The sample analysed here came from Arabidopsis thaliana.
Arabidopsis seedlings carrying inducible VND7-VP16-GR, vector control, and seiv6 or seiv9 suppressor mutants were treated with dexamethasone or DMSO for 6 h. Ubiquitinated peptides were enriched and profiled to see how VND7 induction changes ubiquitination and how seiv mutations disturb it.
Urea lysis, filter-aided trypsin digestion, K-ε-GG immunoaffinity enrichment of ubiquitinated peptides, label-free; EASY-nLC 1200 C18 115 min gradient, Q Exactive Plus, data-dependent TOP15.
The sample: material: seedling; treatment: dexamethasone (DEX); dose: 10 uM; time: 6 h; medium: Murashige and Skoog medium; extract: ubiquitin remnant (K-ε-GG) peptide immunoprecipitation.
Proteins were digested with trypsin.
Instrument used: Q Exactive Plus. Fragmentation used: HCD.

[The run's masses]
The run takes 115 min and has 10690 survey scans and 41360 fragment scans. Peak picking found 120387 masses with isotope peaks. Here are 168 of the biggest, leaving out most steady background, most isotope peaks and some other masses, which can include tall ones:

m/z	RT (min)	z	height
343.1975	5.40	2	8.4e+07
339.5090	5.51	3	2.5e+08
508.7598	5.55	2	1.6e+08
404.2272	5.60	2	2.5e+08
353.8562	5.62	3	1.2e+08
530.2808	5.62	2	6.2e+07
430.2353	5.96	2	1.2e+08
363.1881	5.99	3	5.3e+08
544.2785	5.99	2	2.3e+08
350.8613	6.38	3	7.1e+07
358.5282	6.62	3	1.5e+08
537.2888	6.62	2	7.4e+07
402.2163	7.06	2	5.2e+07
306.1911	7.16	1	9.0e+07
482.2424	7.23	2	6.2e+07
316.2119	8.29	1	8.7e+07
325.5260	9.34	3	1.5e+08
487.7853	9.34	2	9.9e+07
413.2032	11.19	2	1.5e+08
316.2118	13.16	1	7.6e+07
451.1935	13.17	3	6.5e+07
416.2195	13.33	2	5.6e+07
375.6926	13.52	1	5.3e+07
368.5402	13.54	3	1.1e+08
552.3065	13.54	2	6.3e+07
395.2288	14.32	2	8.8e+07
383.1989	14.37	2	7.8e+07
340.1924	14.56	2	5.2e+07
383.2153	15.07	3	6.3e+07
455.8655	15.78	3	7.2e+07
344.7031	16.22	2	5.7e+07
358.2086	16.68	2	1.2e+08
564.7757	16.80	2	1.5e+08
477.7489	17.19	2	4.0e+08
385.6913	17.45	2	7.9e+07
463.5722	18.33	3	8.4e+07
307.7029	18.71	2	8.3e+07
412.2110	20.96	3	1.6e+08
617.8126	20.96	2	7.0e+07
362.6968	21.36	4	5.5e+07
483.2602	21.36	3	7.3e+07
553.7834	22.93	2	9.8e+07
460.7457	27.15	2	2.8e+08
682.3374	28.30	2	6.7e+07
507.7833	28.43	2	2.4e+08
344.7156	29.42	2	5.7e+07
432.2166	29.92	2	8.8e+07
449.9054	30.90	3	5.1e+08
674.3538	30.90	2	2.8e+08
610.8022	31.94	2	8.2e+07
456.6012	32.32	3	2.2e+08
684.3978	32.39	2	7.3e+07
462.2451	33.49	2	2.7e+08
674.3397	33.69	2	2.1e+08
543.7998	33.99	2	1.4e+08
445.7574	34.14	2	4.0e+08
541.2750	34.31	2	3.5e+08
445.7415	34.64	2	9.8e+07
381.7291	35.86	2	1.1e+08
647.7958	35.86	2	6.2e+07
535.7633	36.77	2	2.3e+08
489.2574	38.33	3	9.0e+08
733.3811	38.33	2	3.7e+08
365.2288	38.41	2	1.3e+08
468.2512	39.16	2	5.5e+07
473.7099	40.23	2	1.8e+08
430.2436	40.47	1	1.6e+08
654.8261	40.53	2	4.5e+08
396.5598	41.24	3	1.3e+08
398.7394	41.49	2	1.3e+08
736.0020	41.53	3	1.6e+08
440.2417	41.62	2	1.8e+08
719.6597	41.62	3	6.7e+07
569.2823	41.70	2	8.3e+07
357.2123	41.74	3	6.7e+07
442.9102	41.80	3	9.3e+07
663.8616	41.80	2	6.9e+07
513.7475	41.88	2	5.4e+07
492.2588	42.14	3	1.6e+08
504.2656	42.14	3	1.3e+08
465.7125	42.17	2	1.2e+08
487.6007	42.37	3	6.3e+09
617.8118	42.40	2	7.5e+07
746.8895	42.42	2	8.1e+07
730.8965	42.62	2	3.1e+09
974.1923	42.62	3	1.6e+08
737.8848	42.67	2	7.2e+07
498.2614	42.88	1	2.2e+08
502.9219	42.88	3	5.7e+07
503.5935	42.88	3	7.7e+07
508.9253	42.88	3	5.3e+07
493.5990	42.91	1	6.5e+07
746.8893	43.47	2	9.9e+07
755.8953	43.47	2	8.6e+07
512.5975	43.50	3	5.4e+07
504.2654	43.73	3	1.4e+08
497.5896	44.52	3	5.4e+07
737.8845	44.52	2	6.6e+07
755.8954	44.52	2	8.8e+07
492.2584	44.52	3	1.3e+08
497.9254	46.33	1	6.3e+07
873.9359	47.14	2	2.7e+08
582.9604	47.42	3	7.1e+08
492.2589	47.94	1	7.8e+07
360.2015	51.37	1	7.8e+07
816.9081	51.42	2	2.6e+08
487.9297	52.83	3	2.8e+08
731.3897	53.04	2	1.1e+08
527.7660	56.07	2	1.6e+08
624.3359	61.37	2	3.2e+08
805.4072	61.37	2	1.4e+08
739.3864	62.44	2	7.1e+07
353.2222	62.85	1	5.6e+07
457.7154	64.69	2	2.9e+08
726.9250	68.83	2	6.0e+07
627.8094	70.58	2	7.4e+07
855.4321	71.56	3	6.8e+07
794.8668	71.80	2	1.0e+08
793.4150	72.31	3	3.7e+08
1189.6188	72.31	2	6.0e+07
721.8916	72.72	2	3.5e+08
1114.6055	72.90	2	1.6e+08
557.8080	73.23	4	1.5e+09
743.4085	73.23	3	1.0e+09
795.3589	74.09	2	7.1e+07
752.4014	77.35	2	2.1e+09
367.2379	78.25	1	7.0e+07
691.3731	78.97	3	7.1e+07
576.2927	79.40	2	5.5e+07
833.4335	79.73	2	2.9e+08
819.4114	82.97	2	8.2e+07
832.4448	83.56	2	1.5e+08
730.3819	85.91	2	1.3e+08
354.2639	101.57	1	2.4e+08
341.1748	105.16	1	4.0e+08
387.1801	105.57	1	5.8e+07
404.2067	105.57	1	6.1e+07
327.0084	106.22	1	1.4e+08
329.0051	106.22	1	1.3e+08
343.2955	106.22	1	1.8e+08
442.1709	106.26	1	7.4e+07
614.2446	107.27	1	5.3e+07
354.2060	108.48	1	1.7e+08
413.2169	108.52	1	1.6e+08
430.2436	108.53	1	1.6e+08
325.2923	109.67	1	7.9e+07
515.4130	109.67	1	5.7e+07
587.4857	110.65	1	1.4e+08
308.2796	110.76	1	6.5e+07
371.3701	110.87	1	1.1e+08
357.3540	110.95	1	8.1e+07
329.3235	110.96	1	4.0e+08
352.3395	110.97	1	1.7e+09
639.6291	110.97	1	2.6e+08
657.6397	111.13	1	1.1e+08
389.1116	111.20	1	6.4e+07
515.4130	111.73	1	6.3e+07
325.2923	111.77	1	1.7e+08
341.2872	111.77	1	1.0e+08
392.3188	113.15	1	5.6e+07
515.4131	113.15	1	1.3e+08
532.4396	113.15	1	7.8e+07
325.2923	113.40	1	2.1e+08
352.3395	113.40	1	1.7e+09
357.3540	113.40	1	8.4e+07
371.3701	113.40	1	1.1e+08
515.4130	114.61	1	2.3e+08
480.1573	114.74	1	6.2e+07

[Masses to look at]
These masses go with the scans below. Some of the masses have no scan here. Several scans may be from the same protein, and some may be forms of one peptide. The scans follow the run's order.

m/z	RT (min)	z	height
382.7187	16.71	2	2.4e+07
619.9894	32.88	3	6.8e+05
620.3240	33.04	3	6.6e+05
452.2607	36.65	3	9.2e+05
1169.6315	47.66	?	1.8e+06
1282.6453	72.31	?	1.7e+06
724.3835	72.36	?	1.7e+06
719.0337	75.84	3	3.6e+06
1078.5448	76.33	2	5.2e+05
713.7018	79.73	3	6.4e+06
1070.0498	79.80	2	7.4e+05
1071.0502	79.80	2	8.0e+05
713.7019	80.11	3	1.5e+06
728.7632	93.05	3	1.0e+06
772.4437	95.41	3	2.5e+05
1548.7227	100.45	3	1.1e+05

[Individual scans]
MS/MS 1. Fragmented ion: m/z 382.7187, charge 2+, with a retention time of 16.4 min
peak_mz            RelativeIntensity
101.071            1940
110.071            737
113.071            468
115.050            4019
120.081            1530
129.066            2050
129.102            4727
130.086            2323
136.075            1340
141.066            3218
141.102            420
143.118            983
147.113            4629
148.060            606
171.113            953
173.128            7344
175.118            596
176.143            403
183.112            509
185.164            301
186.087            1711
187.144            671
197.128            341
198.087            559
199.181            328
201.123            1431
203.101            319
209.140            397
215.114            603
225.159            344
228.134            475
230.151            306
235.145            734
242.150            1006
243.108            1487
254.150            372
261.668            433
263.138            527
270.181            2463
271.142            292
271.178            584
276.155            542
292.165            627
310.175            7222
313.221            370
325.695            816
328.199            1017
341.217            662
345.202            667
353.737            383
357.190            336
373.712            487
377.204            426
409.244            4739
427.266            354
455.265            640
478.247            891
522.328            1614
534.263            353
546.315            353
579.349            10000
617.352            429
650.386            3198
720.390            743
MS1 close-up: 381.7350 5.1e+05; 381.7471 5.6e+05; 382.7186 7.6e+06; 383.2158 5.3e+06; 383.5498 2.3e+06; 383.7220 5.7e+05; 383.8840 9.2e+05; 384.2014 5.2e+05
Candidate: GGAGIVYK
Est. probability: 99%
Protein: Leucine-rich repeat receptor-like serine/threonine-protein kinase BAM2 (BAM2, Q9M2Z1) (or a close relative)
What each peak is:
- y1 +K, 147.113
- y2 +Y, 310.175
- y3 +V, 409.244
- y4 +I, 522.328
- y4^2, 261.668
- y5 +G, 579.349
- y6 +A, 650.386
- y6^2, 325.695
- b2 +GG, 115.050
- b3 +A, 186.087
- b4 +G, 243.108
- b6 +IV, 455.265
- y1-18, 129.102
- y1-17, 130.086
- y2-18, 292.165
- a4, 215.114
- a6, 427.266
- prec-18^2, 373.712
- int GA-28, 101.071
- int GA, 129.066
- int GI-28, 143.118
- int GI, 171.113
- int VY-28, 235.145
- int AGI, 242.150
- int VY, 263.138
- int GIV, 270.181
- int AGIV, 341.217
- imm(Y), 136.075

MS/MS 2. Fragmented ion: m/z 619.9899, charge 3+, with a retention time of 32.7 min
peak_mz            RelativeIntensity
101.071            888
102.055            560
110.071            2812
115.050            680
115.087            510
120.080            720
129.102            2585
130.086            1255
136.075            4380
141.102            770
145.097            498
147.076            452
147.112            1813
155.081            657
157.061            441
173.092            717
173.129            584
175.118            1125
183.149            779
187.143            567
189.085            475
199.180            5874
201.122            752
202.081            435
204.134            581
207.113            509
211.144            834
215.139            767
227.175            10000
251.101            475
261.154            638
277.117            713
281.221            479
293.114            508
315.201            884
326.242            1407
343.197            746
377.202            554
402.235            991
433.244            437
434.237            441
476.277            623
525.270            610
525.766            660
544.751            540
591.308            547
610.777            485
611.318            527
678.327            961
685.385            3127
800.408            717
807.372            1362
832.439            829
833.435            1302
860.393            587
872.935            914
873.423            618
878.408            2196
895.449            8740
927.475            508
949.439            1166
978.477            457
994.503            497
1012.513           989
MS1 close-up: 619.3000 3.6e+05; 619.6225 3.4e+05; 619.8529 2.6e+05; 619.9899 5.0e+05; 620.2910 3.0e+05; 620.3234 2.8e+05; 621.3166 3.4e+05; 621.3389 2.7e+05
Candidate: IPLSK[+114.0429]QQAAESDVTEK
Est. probability: 99%
Protein: Leucine-rich repeat receptor-like serine/threonine-protein kinase BAM2 (BAM2, Q9M2Z1)
What each peak is:
- y1 +K, 147.112
- y3 +TE, 377.202
- y6 +SDV, 678.327
- y7 +E, 807.372
- y8 +A, 878.408
- y9 +A, 949.439
- y15^2, 872.935
- b2 +IP, 211.144
- y1-18, 129.102
- y1-17, 130.086
- y8-18, 860.393
- a2, 183.149
- imm(Q), 101.071
- imm(E), 102.055

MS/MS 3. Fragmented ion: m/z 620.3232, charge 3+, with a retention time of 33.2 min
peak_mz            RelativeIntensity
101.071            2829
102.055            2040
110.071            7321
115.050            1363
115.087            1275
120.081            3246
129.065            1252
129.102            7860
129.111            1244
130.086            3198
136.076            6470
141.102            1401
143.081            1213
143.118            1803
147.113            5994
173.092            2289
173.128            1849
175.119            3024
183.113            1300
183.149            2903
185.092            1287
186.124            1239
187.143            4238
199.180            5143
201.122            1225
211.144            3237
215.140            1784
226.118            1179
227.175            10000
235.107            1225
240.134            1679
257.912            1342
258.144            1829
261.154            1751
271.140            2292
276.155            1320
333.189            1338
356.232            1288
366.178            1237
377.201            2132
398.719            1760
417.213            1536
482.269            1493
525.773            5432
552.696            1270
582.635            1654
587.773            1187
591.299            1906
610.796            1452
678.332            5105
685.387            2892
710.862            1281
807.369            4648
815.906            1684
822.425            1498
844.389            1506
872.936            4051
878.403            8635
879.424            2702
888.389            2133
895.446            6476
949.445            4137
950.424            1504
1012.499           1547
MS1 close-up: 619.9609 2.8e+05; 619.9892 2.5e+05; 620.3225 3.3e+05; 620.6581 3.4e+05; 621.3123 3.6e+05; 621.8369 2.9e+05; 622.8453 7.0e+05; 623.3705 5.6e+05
Candidate: IPLSK[+114.0429]QQAAESDVTEK via the M+1 peak
Est. probability: 99%
Protein: Leucine-rich repeat receptor-like serine/threonine-protein kinase BAM2 (BAM2, Q9M2Z1)
What each peak is:
- y1 +K, 147.113
- y2 +E, 276.155
- y3 +T, 377.201
- y5 +DV, 591.299
- y6 +S, 678.332
- y7 +E, 807.369
- y8 +A, 878.403
- y9 +A, 949.445
- y15^2, 872.936
- b2 +IP, 211.144
- y1-18, 129.102
- y1-17, 130.086
- y2-18, 258.144
- y14-17^2, 815.906
- b8-17^2, 482.269
- a2, 183.149
- int QAA, 271.140
- imm(Q), 101.071
- imm(E), 102.055

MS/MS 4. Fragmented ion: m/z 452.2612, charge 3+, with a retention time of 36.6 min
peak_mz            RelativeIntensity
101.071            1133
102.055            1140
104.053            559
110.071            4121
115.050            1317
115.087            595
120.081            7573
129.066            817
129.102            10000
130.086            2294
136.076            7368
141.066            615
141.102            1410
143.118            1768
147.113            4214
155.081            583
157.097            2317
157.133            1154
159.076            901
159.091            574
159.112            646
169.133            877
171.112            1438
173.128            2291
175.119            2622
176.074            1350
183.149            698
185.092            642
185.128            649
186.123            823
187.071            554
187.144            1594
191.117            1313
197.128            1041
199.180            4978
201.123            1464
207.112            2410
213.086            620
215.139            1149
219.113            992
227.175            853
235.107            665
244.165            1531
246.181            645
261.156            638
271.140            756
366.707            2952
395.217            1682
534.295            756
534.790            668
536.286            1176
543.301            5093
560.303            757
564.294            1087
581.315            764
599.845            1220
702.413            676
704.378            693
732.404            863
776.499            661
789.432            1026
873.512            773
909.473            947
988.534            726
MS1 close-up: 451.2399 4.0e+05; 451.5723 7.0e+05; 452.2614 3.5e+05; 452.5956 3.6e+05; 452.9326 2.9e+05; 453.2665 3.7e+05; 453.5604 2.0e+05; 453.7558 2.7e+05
Candidate: GVLPDNTK[+114.0429]VAVK
Est. probability: 99%
Protein: Probable LRR receptor-like serine/threonine-protein kinase At5g10290 (At5g10290, C0LGT1)
What each peak is:
- y1 +K, 147.113
- y2 +V, 246.181
- y3^2 +A, 159.112
- y7, 873.512
- y8 +D, 988.534
- y9^2 +P, 543.301
- y10^2 +L, 599.845
- b2 +GV, 157.097
- y1-17, 130.086
- y9-18^2, 534.295
- y9-17^2, 534.790
- a2, 129.102

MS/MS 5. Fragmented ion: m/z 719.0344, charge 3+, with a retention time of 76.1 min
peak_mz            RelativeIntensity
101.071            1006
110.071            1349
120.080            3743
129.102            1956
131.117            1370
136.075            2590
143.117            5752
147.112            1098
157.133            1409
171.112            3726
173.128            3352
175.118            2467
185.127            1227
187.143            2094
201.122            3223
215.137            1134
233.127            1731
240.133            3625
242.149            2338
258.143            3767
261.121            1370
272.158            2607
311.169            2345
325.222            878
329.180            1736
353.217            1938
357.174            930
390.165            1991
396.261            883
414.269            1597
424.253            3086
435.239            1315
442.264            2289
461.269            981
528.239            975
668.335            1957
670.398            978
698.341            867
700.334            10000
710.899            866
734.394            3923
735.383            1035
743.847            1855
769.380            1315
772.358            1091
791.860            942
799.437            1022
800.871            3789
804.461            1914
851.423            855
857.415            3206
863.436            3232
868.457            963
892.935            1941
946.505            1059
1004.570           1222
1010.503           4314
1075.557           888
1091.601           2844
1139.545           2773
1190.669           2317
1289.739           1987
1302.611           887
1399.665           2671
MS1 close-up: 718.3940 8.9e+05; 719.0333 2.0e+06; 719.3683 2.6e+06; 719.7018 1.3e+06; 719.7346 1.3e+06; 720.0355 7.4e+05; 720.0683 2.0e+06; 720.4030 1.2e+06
Candidate: GISLALGGSPYEFEGK[+114.0429]M[+15.9949]LR
Est. probability: 99%
Protein: Homoarginine-6-hydroxylase 2-ODD-C23.2 (2ODDC23.2, Q8H113)
What each peak is:
- y1 +R, 175.118
- y3 +M[+15.9949]L, 435.239
- y5 +GK[+114.0429], 734.394
- y6 +E, 863.436
- y7 +F, 1010.503
- y8 +E, 1139.545
- y9 +Y, 1302.611
- y10 +P, 1399.665
- y10^2, 700.334
- y11^2 +S, 743.847
- y12^2 +G, 772.358
- y13^2 +G, 800.871
- y14^2 +L, 857.415
- y15^2 +A, 892.935
- b2 +GI, 171.112
- b3 +S, 258.143
- b5 +LA, 442.264
- y5-64, 670.398
- y6-64, 799.437
- y7-64, 946.505
- y10-64^2, 668.335
- y13-18^2, 791.860
- b3-18, 240.133
- b4-18, 353.217
- b5-18, 424.253
- a2, 143.117
- a5, 414.269
- int LA-28, 157.133
- int IS-28, 173.128
- int LA, 185.127
- int IS, 201.122
- int PY-28, 233.127
- int ALG, 242.149
- int PY, 261.121
- int SLA, 272.158
- int PYE, 390.165
- imm(F), 120.080
- imm(Y), 136.075

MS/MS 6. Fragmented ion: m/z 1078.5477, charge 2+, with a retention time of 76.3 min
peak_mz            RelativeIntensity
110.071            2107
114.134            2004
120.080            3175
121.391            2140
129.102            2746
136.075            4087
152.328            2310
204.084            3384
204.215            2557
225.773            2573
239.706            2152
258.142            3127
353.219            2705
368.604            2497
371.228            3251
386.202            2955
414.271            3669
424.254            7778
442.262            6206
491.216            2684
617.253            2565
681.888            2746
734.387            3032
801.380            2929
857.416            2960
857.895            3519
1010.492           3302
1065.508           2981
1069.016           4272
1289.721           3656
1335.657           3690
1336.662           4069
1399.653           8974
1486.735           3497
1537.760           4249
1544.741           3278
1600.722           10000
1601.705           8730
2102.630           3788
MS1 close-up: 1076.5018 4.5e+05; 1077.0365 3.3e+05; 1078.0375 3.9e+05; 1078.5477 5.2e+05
Candidate: GISLALGGSPYEFEGK[+114.0429]M[+15.9949]LR via the M+1 peak
Est. probability: 90%
Protein: Homoarginine-6-hydroxylase 2-ODD-C23.2 (2ODDC23.2, Q8H113)
What each peak is:
- y5, 734.387
- y7 +FE, 1010.492
- y10 +PYE, 1399.653
- y13 +GGS, 1600.722
- y14^2 +L, 857.416
- b3 +GIS, 258.142
- b4 +L, 371.228
- b5 +A, 442.262
- y10-64, 1335.657
- b4-18, 353.219
- b5-18, 424.254
- prec-18^2, 1069.016
- imm(F), 120.080
- imm(Y), 136.075
- y10-64+i, 1336.662

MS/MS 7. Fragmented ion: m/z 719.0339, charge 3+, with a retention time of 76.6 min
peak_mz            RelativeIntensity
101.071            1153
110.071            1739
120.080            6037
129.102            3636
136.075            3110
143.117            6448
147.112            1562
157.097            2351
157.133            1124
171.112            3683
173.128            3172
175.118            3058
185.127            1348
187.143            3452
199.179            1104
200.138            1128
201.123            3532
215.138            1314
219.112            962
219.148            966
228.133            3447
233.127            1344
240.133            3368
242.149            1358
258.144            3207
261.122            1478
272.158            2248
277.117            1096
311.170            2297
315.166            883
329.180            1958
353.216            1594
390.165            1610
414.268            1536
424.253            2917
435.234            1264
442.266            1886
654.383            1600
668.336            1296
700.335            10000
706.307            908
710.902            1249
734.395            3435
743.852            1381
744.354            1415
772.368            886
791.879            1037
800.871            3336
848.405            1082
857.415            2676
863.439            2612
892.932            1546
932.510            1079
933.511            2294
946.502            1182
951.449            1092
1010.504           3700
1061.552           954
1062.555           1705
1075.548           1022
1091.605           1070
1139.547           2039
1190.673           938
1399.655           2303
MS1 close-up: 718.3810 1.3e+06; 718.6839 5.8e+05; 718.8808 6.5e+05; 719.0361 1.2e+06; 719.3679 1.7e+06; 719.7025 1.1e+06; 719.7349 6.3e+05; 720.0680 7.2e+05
The same precursor as scan 5. The peaks in common include scan 5's y8, y10, y10^2, y11^2, y12^2, y13^2, y14^2 and y15^2.
Candidate: GISLALGGSPYEFEGK[+114.0429]M[+15.9949]LR
Est. probability: 99%
Protein: Homoarginine-6-hydroxylase 2-ODD-C23.2 (2ODDC23.2, Q8H113)
What each peak is:
- y1 +R, 175.118
- y3 +M[+15.9949]L, 435.234
- y5 +GK[+114.0429], 734.395
- y6 +E, 863.439
- y7 +F, 1010.504
- y8 +E, 1139.547
- y10 +PY, 1399.655
- y10^2, 700.335
- y11^2 +S, 743.852
- y12^2 +G, 772.368
- y13^2 +G, 800.871
- y14^2 +L, 857.415
- y15^2 +A, 892.932
- b2 +GI, 171.112
- b3 +S, 258.144
- b5 +LA, 442.266
- y7-64, 946.502
- y8-64, 1075.548
- y10-64^2, 668.336
- y14-18^2, 848.405
- b3-18, 240.133
- b4-18, 353.216
- b5-18, 424.253
- a2, 143.117
- a5, 414.268
- int LA-28, 157.133
- int IS-28, 173.128
- int LA, 185.127
- int IS, 201.123
- int LGG, 228.133
- int PY-28, 233.127
- int ALG, 242.149
- int PY, 261.122
- int SLA, 272.158
- int EF, 277.117
- int LGGS, 315.166
- int PYE, 390.165
- imm(F), 120.080
- imm(Y), 136.075
- y11^2+i, 744.354

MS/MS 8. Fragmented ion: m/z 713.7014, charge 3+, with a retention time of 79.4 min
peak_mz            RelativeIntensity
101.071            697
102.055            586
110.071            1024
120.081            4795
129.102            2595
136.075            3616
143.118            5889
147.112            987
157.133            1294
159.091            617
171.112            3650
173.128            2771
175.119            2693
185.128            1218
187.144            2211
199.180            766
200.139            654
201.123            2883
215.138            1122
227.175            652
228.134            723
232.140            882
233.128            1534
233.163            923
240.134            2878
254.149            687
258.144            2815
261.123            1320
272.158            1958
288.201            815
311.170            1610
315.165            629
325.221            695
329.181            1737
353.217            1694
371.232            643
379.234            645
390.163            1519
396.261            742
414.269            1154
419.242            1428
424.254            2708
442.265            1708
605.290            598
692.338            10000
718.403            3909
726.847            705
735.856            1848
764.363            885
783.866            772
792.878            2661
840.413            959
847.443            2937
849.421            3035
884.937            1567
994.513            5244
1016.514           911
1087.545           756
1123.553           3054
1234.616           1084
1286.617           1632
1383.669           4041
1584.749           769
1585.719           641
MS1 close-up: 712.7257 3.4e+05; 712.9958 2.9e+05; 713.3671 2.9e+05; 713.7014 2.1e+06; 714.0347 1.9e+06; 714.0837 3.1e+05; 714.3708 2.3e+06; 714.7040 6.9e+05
Compared with scan 7, the neutral mass is about 16.00 Da lighter. Shared peaks include scan 7's b2, b3, b5 and y1. Moved by the same mass: that scan's y3 to 419.242, y5 to 718.403, y6 to 847.443, y7 to 994.513, y8 to 1123.553.
Candidate: GISLALGGSPYEFEGK[+114.0429]MLR
Est. probability: 99%
Protein: Homoarginine-6-hydroxylase 2-ODD-C23.2 (2ODDC23.2, Q8H113)
What each peak is:
- y1 +R, 175.119
- y2 +L, 288.201
- y3 +M, 419.242
- y5 +GK[+114.0429], 718.403
- y6 +E, 847.443
- y7 +F, 994.513
- y8 +E, 1123.553
- y9 +Y, 1286.617
- y10 +P, 1383.669
- y10^2, 692.338
- y11^2 +S, 735.856
- y12^2 +G, 764.363
- y13 +G, 1584.749
- y13^2, 792.878
- y14^2 +L, 849.421
- y15^2 +A, 884.937
- b2 +GI, 171.112
- b3 +S, 258.144
- b4 +L, 371.232
- b5 +A, 442.265
- y11-18^2, 726.847
- y13-18^2, 783.866
- y14-18^2, 840.413
- b3-18, 240.134
- b4-18, 353.217
- b5-18, 424.254
- a2, 143.118
- a5, 414.269
- int LA-28, 157.133
- int IS-28, 173.128
- int LA, 185.128
- int IS, 201.123
- int LGG, 228.134
- int PY-28, 233.128
- int SLA-18, 254.149
- int PY, 261.123
- int SLA, 272.158
- int LGGS, 315.165
- int PYE, 390.163
- imm(E), 102.055
- imm(F), 120.081
- imm(Y), 136.075

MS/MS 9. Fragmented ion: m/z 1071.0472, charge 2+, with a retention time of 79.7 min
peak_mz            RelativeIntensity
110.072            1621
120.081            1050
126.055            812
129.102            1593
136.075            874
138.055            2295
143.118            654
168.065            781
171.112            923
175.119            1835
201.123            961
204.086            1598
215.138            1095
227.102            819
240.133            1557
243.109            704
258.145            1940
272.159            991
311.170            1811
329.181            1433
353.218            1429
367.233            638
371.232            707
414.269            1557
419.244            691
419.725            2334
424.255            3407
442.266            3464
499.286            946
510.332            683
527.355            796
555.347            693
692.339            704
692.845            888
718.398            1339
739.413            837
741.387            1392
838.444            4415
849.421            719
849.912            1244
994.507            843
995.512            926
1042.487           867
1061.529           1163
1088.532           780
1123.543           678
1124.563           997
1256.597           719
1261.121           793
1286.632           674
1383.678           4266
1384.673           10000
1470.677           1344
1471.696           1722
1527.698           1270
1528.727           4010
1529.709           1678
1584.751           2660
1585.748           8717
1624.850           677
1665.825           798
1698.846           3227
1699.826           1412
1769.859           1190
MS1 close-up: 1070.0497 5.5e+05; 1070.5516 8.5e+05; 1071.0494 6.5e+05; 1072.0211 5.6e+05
Candidate: GISLALGGSPYEFEGK[+114.0429]MLR via the M+2 peak
Est. probability: 99%
Protein: Homoarginine-6-hydroxylase 2-ODD-C23.2 (2ODDC23.2, Q8H113)
What each peak is:
- y1 +R, 175.119
- y3 +ML, 419.244
- y5 +GK[+114.0429], 718.398
- y7 +FE, 994.507
- y8 +E, 1123.543
- y9 +Y, 1286.632
- y10 +P, 1383.678
- y10^2, 692.339
- y11 +S, 1470.677
- y12 +G, 1527.698
- y13 +G, 1584.751
- y14^2 +L, 849.421
- b2 +GI, 171.112
- b3 +S, 258.145
- b4 +L, 371.232
- b5 +A, 442.266
- b6 +L, 555.347
- b3-18, 240.133
- b4-18, 353.218
- b5-18, 424.255
- a2, 143.118
- a5, 414.269
- a6, 527.355
- prec-17^2, 1061.529
- int SLA, 272.159
- imm(F), 120.081
- imm(Y), 136.075
- y10^2+i, 692.845
- y7+i, 995.512
- y10+i, 1384.673
- y13+i, 1585.748

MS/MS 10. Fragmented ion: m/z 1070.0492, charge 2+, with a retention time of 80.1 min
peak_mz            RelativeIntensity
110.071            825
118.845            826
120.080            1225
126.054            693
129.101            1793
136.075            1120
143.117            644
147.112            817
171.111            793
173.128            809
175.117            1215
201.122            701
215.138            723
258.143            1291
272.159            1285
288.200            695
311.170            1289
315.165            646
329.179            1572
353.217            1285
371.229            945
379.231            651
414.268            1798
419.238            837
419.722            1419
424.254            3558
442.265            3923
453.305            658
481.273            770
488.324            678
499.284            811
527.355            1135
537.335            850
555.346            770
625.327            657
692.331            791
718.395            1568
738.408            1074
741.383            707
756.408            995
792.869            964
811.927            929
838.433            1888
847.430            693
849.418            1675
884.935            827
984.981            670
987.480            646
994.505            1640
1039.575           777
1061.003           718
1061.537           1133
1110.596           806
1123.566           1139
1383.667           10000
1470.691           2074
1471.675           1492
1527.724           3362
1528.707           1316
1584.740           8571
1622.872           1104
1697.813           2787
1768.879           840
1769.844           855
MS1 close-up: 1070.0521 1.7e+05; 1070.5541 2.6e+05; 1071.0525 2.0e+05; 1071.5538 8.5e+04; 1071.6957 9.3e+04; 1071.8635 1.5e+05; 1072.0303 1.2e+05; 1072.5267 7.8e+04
The same neutral mass as scan 8, at another charge. Recurring here: scan 8's y7, y8, y10, y10^2, y13, y13^2, y14^2 and y15^2.
Candidate: GISLALGGSPYEFEGK[+114.0429]MLR
Est. probability: 99%
Protein: Homoarginine-6-hydroxylase 2-ODD-C23.2 (2ODDC23.2, Q8H113)
What each peak is:
- y1 +R, 175.117
- y2 +L, 288.200
- y3 +M, 419.238
- y5 +GK[+114.0429], 718.395
- y6 +E, 847.430
- y7 +F, 994.505
- y8 +E, 1123.566
- y10 +PY, 1383.667
- y10^2, 692.331
- y11 +S, 1470.691
- y12 +G, 1527.724
- y13 +G, 1584.740
- y13^2, 792.869
- y14 +L, 1697.813
- y14^2, 849.418
- y15 +A, 1768.879
- y15^2, 884.935
- y17^2 +SL, 984.981
- b2 +GI, 171.111
- b3 +S, 258.143
- b4 +L, 371.229
- b5 +A, 442.265
- b6 +L, 555.346
- b9 +GGS, 756.408
- b4-18, 353.217
- b5-18, 424.254
- b6-18, 537.335
- b9-18, 738.408
- a2, 143.117
- a5, 414.268
- a6, 527.355
- prec-17^2, 1061.537
- int IS-28, 173.128
- int IS, 201.122
- int SLA, 272.159
- int LGGS, 315.165
- imm(F), 120.080
- imm(Y), 136.075

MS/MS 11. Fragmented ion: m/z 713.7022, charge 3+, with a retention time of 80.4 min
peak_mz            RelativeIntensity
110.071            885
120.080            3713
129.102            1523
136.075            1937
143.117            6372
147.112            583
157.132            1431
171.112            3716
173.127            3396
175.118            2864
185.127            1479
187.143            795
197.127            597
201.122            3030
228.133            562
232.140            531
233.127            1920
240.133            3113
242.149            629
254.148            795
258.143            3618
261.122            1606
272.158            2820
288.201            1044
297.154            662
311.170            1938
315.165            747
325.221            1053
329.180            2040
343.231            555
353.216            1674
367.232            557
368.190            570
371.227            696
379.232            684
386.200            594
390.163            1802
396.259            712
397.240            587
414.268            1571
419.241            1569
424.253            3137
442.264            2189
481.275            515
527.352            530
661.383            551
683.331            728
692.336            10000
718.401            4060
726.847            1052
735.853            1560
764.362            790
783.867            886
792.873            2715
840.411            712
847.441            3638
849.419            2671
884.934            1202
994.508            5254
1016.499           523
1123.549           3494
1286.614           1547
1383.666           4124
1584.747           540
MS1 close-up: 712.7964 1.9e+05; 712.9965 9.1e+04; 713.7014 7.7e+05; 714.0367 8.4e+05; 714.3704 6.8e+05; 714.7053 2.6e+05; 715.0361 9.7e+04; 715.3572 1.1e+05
Same neutral mass as scan 10, in a different charge state and at about the same time. Recurring here: that scan's y7, y8, y10, y10^2, y13, y13^2, y14^2 and y15^2.
Candidate: GISLALGGSPYEFEGK[+114.0429]MLR
Est. probability: 99%
Protein: Homoarginine-6-hydroxylase 2-ODD-C23.2 (2ODDC23.2, Q8H113)
What each peak is:
- y1 +R, 175.118
- y2 +L, 288.201
- y3 +M, 419.241
- y4 +K[+114.0429], 661.383
- y5 +G, 718.401
- y6 +E, 847.441
- y7 +F, 994.508
- y8 +E, 1123.549
- y9 +Y, 1286.614
- y10 +P, 1383.666
- y10^2, 692.336
- y11^2 +S, 735.853
- y12^2 +G, 764.362
- y13 +G, 1584.747
- y13^2, 792.873
- y14^2 +L, 849.419
- y15^2 +A, 884.934
- b2 +GI, 171.112
- b3 +S, 258.143
- b4 +L, 371.227
- b5 +A, 442.264
- y10-18^2, 683.331
- y11-18^2, 726.847
- y13-18^2, 783.867
- y14-18^2, 840.411
- b3-18, 240.133
- b4-18, 353.216
- b5-18, 424.253
- a2, 143.117
- a4, 343.231
- a5, 414.268
- int LA-28, 157.132
- int IS-28, 173.127
- int LA, 185.127
- int IS, 201.122
- int LGG, 228.133
- int PY-28, 233.127
- int ALG, 242.149
- int SLA-18, 254.148
- int PY, 261.122
- int SLA, 272.158
- int LGGS, 315.165
- int PYE, 390.163
- imm(F), 120.080
- imm(Y), 136.075

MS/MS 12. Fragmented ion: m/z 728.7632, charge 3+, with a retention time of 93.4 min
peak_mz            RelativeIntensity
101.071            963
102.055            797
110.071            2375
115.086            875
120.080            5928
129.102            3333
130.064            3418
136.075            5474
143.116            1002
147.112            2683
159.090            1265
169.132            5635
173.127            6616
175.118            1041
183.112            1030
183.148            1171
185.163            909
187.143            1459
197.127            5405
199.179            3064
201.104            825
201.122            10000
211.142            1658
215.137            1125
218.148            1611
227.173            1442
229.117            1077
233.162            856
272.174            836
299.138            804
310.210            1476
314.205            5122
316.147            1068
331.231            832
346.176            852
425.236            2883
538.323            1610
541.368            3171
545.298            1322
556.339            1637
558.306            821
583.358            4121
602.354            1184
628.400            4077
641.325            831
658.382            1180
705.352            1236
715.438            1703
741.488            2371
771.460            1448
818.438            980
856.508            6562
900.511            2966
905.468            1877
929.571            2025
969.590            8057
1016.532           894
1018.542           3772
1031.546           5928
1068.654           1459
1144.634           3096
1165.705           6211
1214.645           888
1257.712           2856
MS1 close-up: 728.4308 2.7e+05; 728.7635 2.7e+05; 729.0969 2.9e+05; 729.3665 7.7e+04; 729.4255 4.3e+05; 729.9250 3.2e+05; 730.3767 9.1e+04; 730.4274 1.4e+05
Candidate: VTDFK[+114.0429]SLLPVIDISPLLAK via the M+1 peak
Est. probability: 99%
Protein: Homoarginine-6-hydroxylase 2-ODD-C23.2 (2ODDC23.2, Q8H113)
What each peak is:
- y1 +K, 147.112
- y2 +A, 218.148
- y3 +L, 331.231
- y5 +PL, 541.368
- y6 +S, 628.400
- y7 +I, 741.488
- y8 +D, 856.508
- y9 +I, 969.590
- y10 +V, 1068.654
- y11 +P, 1165.705
- y11^2, 583.358
- b2 +VT, 201.122
- b3 +D, 316.147
- b5 +FK[+114.0429], 705.352
- b7 +SL, 905.468
- b8 +L, 1018.542
- b9^2 +P, 558.306
- y1-18, 129.102
- y3-17, 314.205
- b2-18, 183.112
- a2, 173.127
- int PV-28, 169.132
- int LP-28, 183.148
- int PV, 197.127
- int LL-28, 199.179
- int LP, 211.142
- int LL, 227.173
- int ID, 229.117
- int LPV, 310.210
- int PVID, 425.236
- int PVIDI, 538.323
- int K[+114.0429]SLL, 556.339
- imm(F), 120.080

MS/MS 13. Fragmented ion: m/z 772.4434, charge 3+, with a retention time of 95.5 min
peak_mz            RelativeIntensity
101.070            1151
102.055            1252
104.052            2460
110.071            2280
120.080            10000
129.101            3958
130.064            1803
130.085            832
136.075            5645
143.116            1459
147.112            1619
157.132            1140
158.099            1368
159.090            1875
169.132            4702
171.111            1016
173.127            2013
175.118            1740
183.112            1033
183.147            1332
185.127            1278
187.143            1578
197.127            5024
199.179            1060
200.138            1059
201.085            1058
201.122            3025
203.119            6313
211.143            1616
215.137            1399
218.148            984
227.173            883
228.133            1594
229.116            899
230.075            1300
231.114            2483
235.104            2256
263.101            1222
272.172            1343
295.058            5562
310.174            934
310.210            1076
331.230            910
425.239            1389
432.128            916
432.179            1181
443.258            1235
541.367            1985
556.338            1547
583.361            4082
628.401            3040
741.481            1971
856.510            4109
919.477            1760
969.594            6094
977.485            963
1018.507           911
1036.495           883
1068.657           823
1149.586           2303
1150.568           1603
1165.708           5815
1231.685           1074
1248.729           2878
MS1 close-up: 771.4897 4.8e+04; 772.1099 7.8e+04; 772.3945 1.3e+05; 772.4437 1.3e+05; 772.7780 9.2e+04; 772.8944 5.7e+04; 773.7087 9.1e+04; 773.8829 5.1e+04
Candidate: MVTDFK[+114.0429]SLLPVIDISPLLAK via the M+1 peak
Est. probability: 99%
Protein: Homoarginine-6-hydroxylase 2-ODD-C23.2 (2ODDC23.2, Q8H113)
What each peak is:
- y1 +K, 147.112
- y2 +A, 218.148
- y3 +L, 331.230
- y5 +PL, 541.367
- y6 +S, 628.401
- y7 +I, 741.481
- y8 +D, 856.510
- y9 +I, 969.594
- y10 +V, 1068.657
- y11 +P, 1165.708
- y11^2, 583.361
- b2 +MV, 231.114
- b8, 1036.495
- b9 +L, 1149.586
- y1-18, 129.101
- y1-17, 130.085
- y2-18, 200.138
- y2-17, 201.122
- a2, 203.119
- int LA-28, 157.132
- int PV-28, 169.132
- int LP-28, 183.147
- int LA, 185.127
- int PV, 197.127
- int LL-28, 199.179
- int LP, 211.143
- int LL, 227.173
- int ID, 229.116
- int DF-28, 235.104
- int DF, 263.101
- int LPV, 310.210
- int PVID, 425.239
- int K[+114.0429]SL, 443.258
- int K[+114.0429]SLL, 556.338
- imm(M), 104.052
- imm(F), 120.080

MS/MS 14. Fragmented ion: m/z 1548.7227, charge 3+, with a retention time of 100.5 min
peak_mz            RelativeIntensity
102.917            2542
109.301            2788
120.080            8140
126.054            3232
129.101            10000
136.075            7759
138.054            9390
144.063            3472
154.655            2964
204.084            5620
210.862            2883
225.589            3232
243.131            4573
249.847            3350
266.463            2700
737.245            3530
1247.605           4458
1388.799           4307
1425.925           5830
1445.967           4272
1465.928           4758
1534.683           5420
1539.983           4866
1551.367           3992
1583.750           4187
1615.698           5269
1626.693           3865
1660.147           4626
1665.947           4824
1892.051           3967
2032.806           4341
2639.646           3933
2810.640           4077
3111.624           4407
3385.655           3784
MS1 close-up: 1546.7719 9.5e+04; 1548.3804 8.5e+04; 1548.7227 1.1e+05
Candidate: none found

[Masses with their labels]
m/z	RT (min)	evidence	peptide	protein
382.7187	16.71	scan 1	GGAGIVYK	BAM2 (or a close relative)
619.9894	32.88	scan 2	IPLSK[+114.0429]QQAAESDVTEK	BAM2
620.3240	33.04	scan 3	IPLSK[+114.0429]QQAAESDVTEK via the M+1 peak	BAM2
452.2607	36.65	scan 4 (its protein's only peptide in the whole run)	GVLPDNTK[+114.0429]VAVK	At5g10290 (rests on one peptide)
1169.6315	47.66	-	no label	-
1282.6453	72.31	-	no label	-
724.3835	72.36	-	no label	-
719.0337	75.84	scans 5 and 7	GISLALGGSPYEFEGK[+114.0429]M[+15.9949]LR	2ODDC23.2
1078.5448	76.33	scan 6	GISLALGGSPYEFEGK[+114.0429]M[+15.9949]LR via the M+1 peak	2ODDC23.2
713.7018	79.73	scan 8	GISLALGGSPYEFEGK[+114.0429]MLR	2ODDC23.2
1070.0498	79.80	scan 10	GISLALGGSPYEFEGK[+114.0429]MLR	2ODDC23.2
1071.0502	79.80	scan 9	GISLALGGSPYEFEGK[+114.0429]MLR via the M+2 peak	2ODDC23.2
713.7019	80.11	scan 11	GISLALGGSPYEFEGK[+114.0429]MLR	2ODDC23.2
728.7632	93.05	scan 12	VTDFK[+114.0429]SLLPVIDISPLLAK via the M+1 peak	2ODDC23.2
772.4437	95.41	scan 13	MVTDFK[+114.0429]SLLPVIDISPLLAK via the M+1 peak	2ODDC23.2
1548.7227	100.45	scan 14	no label	-

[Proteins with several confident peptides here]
- Scans 1, 2 and 3: 2 peptides of Leucine-rich repeat receptor-like serine/threonine-protein kinase BAM2 (BAM2, Q9M2Z1). These scans cover residues 699-706 and 967-982 of its 1002 residues. 1 of the peptides could also come from a close relative.
- Scans 5, 6, 7, 8, 9, 10, 11, 12 and 13: 3 peptides of Homoarginine-6-hydroxylase 2-ODD-C23.2 (2ODDC23.2, Q8H113). These scans cover residues 26-45 and 188-206 of its 357 residues.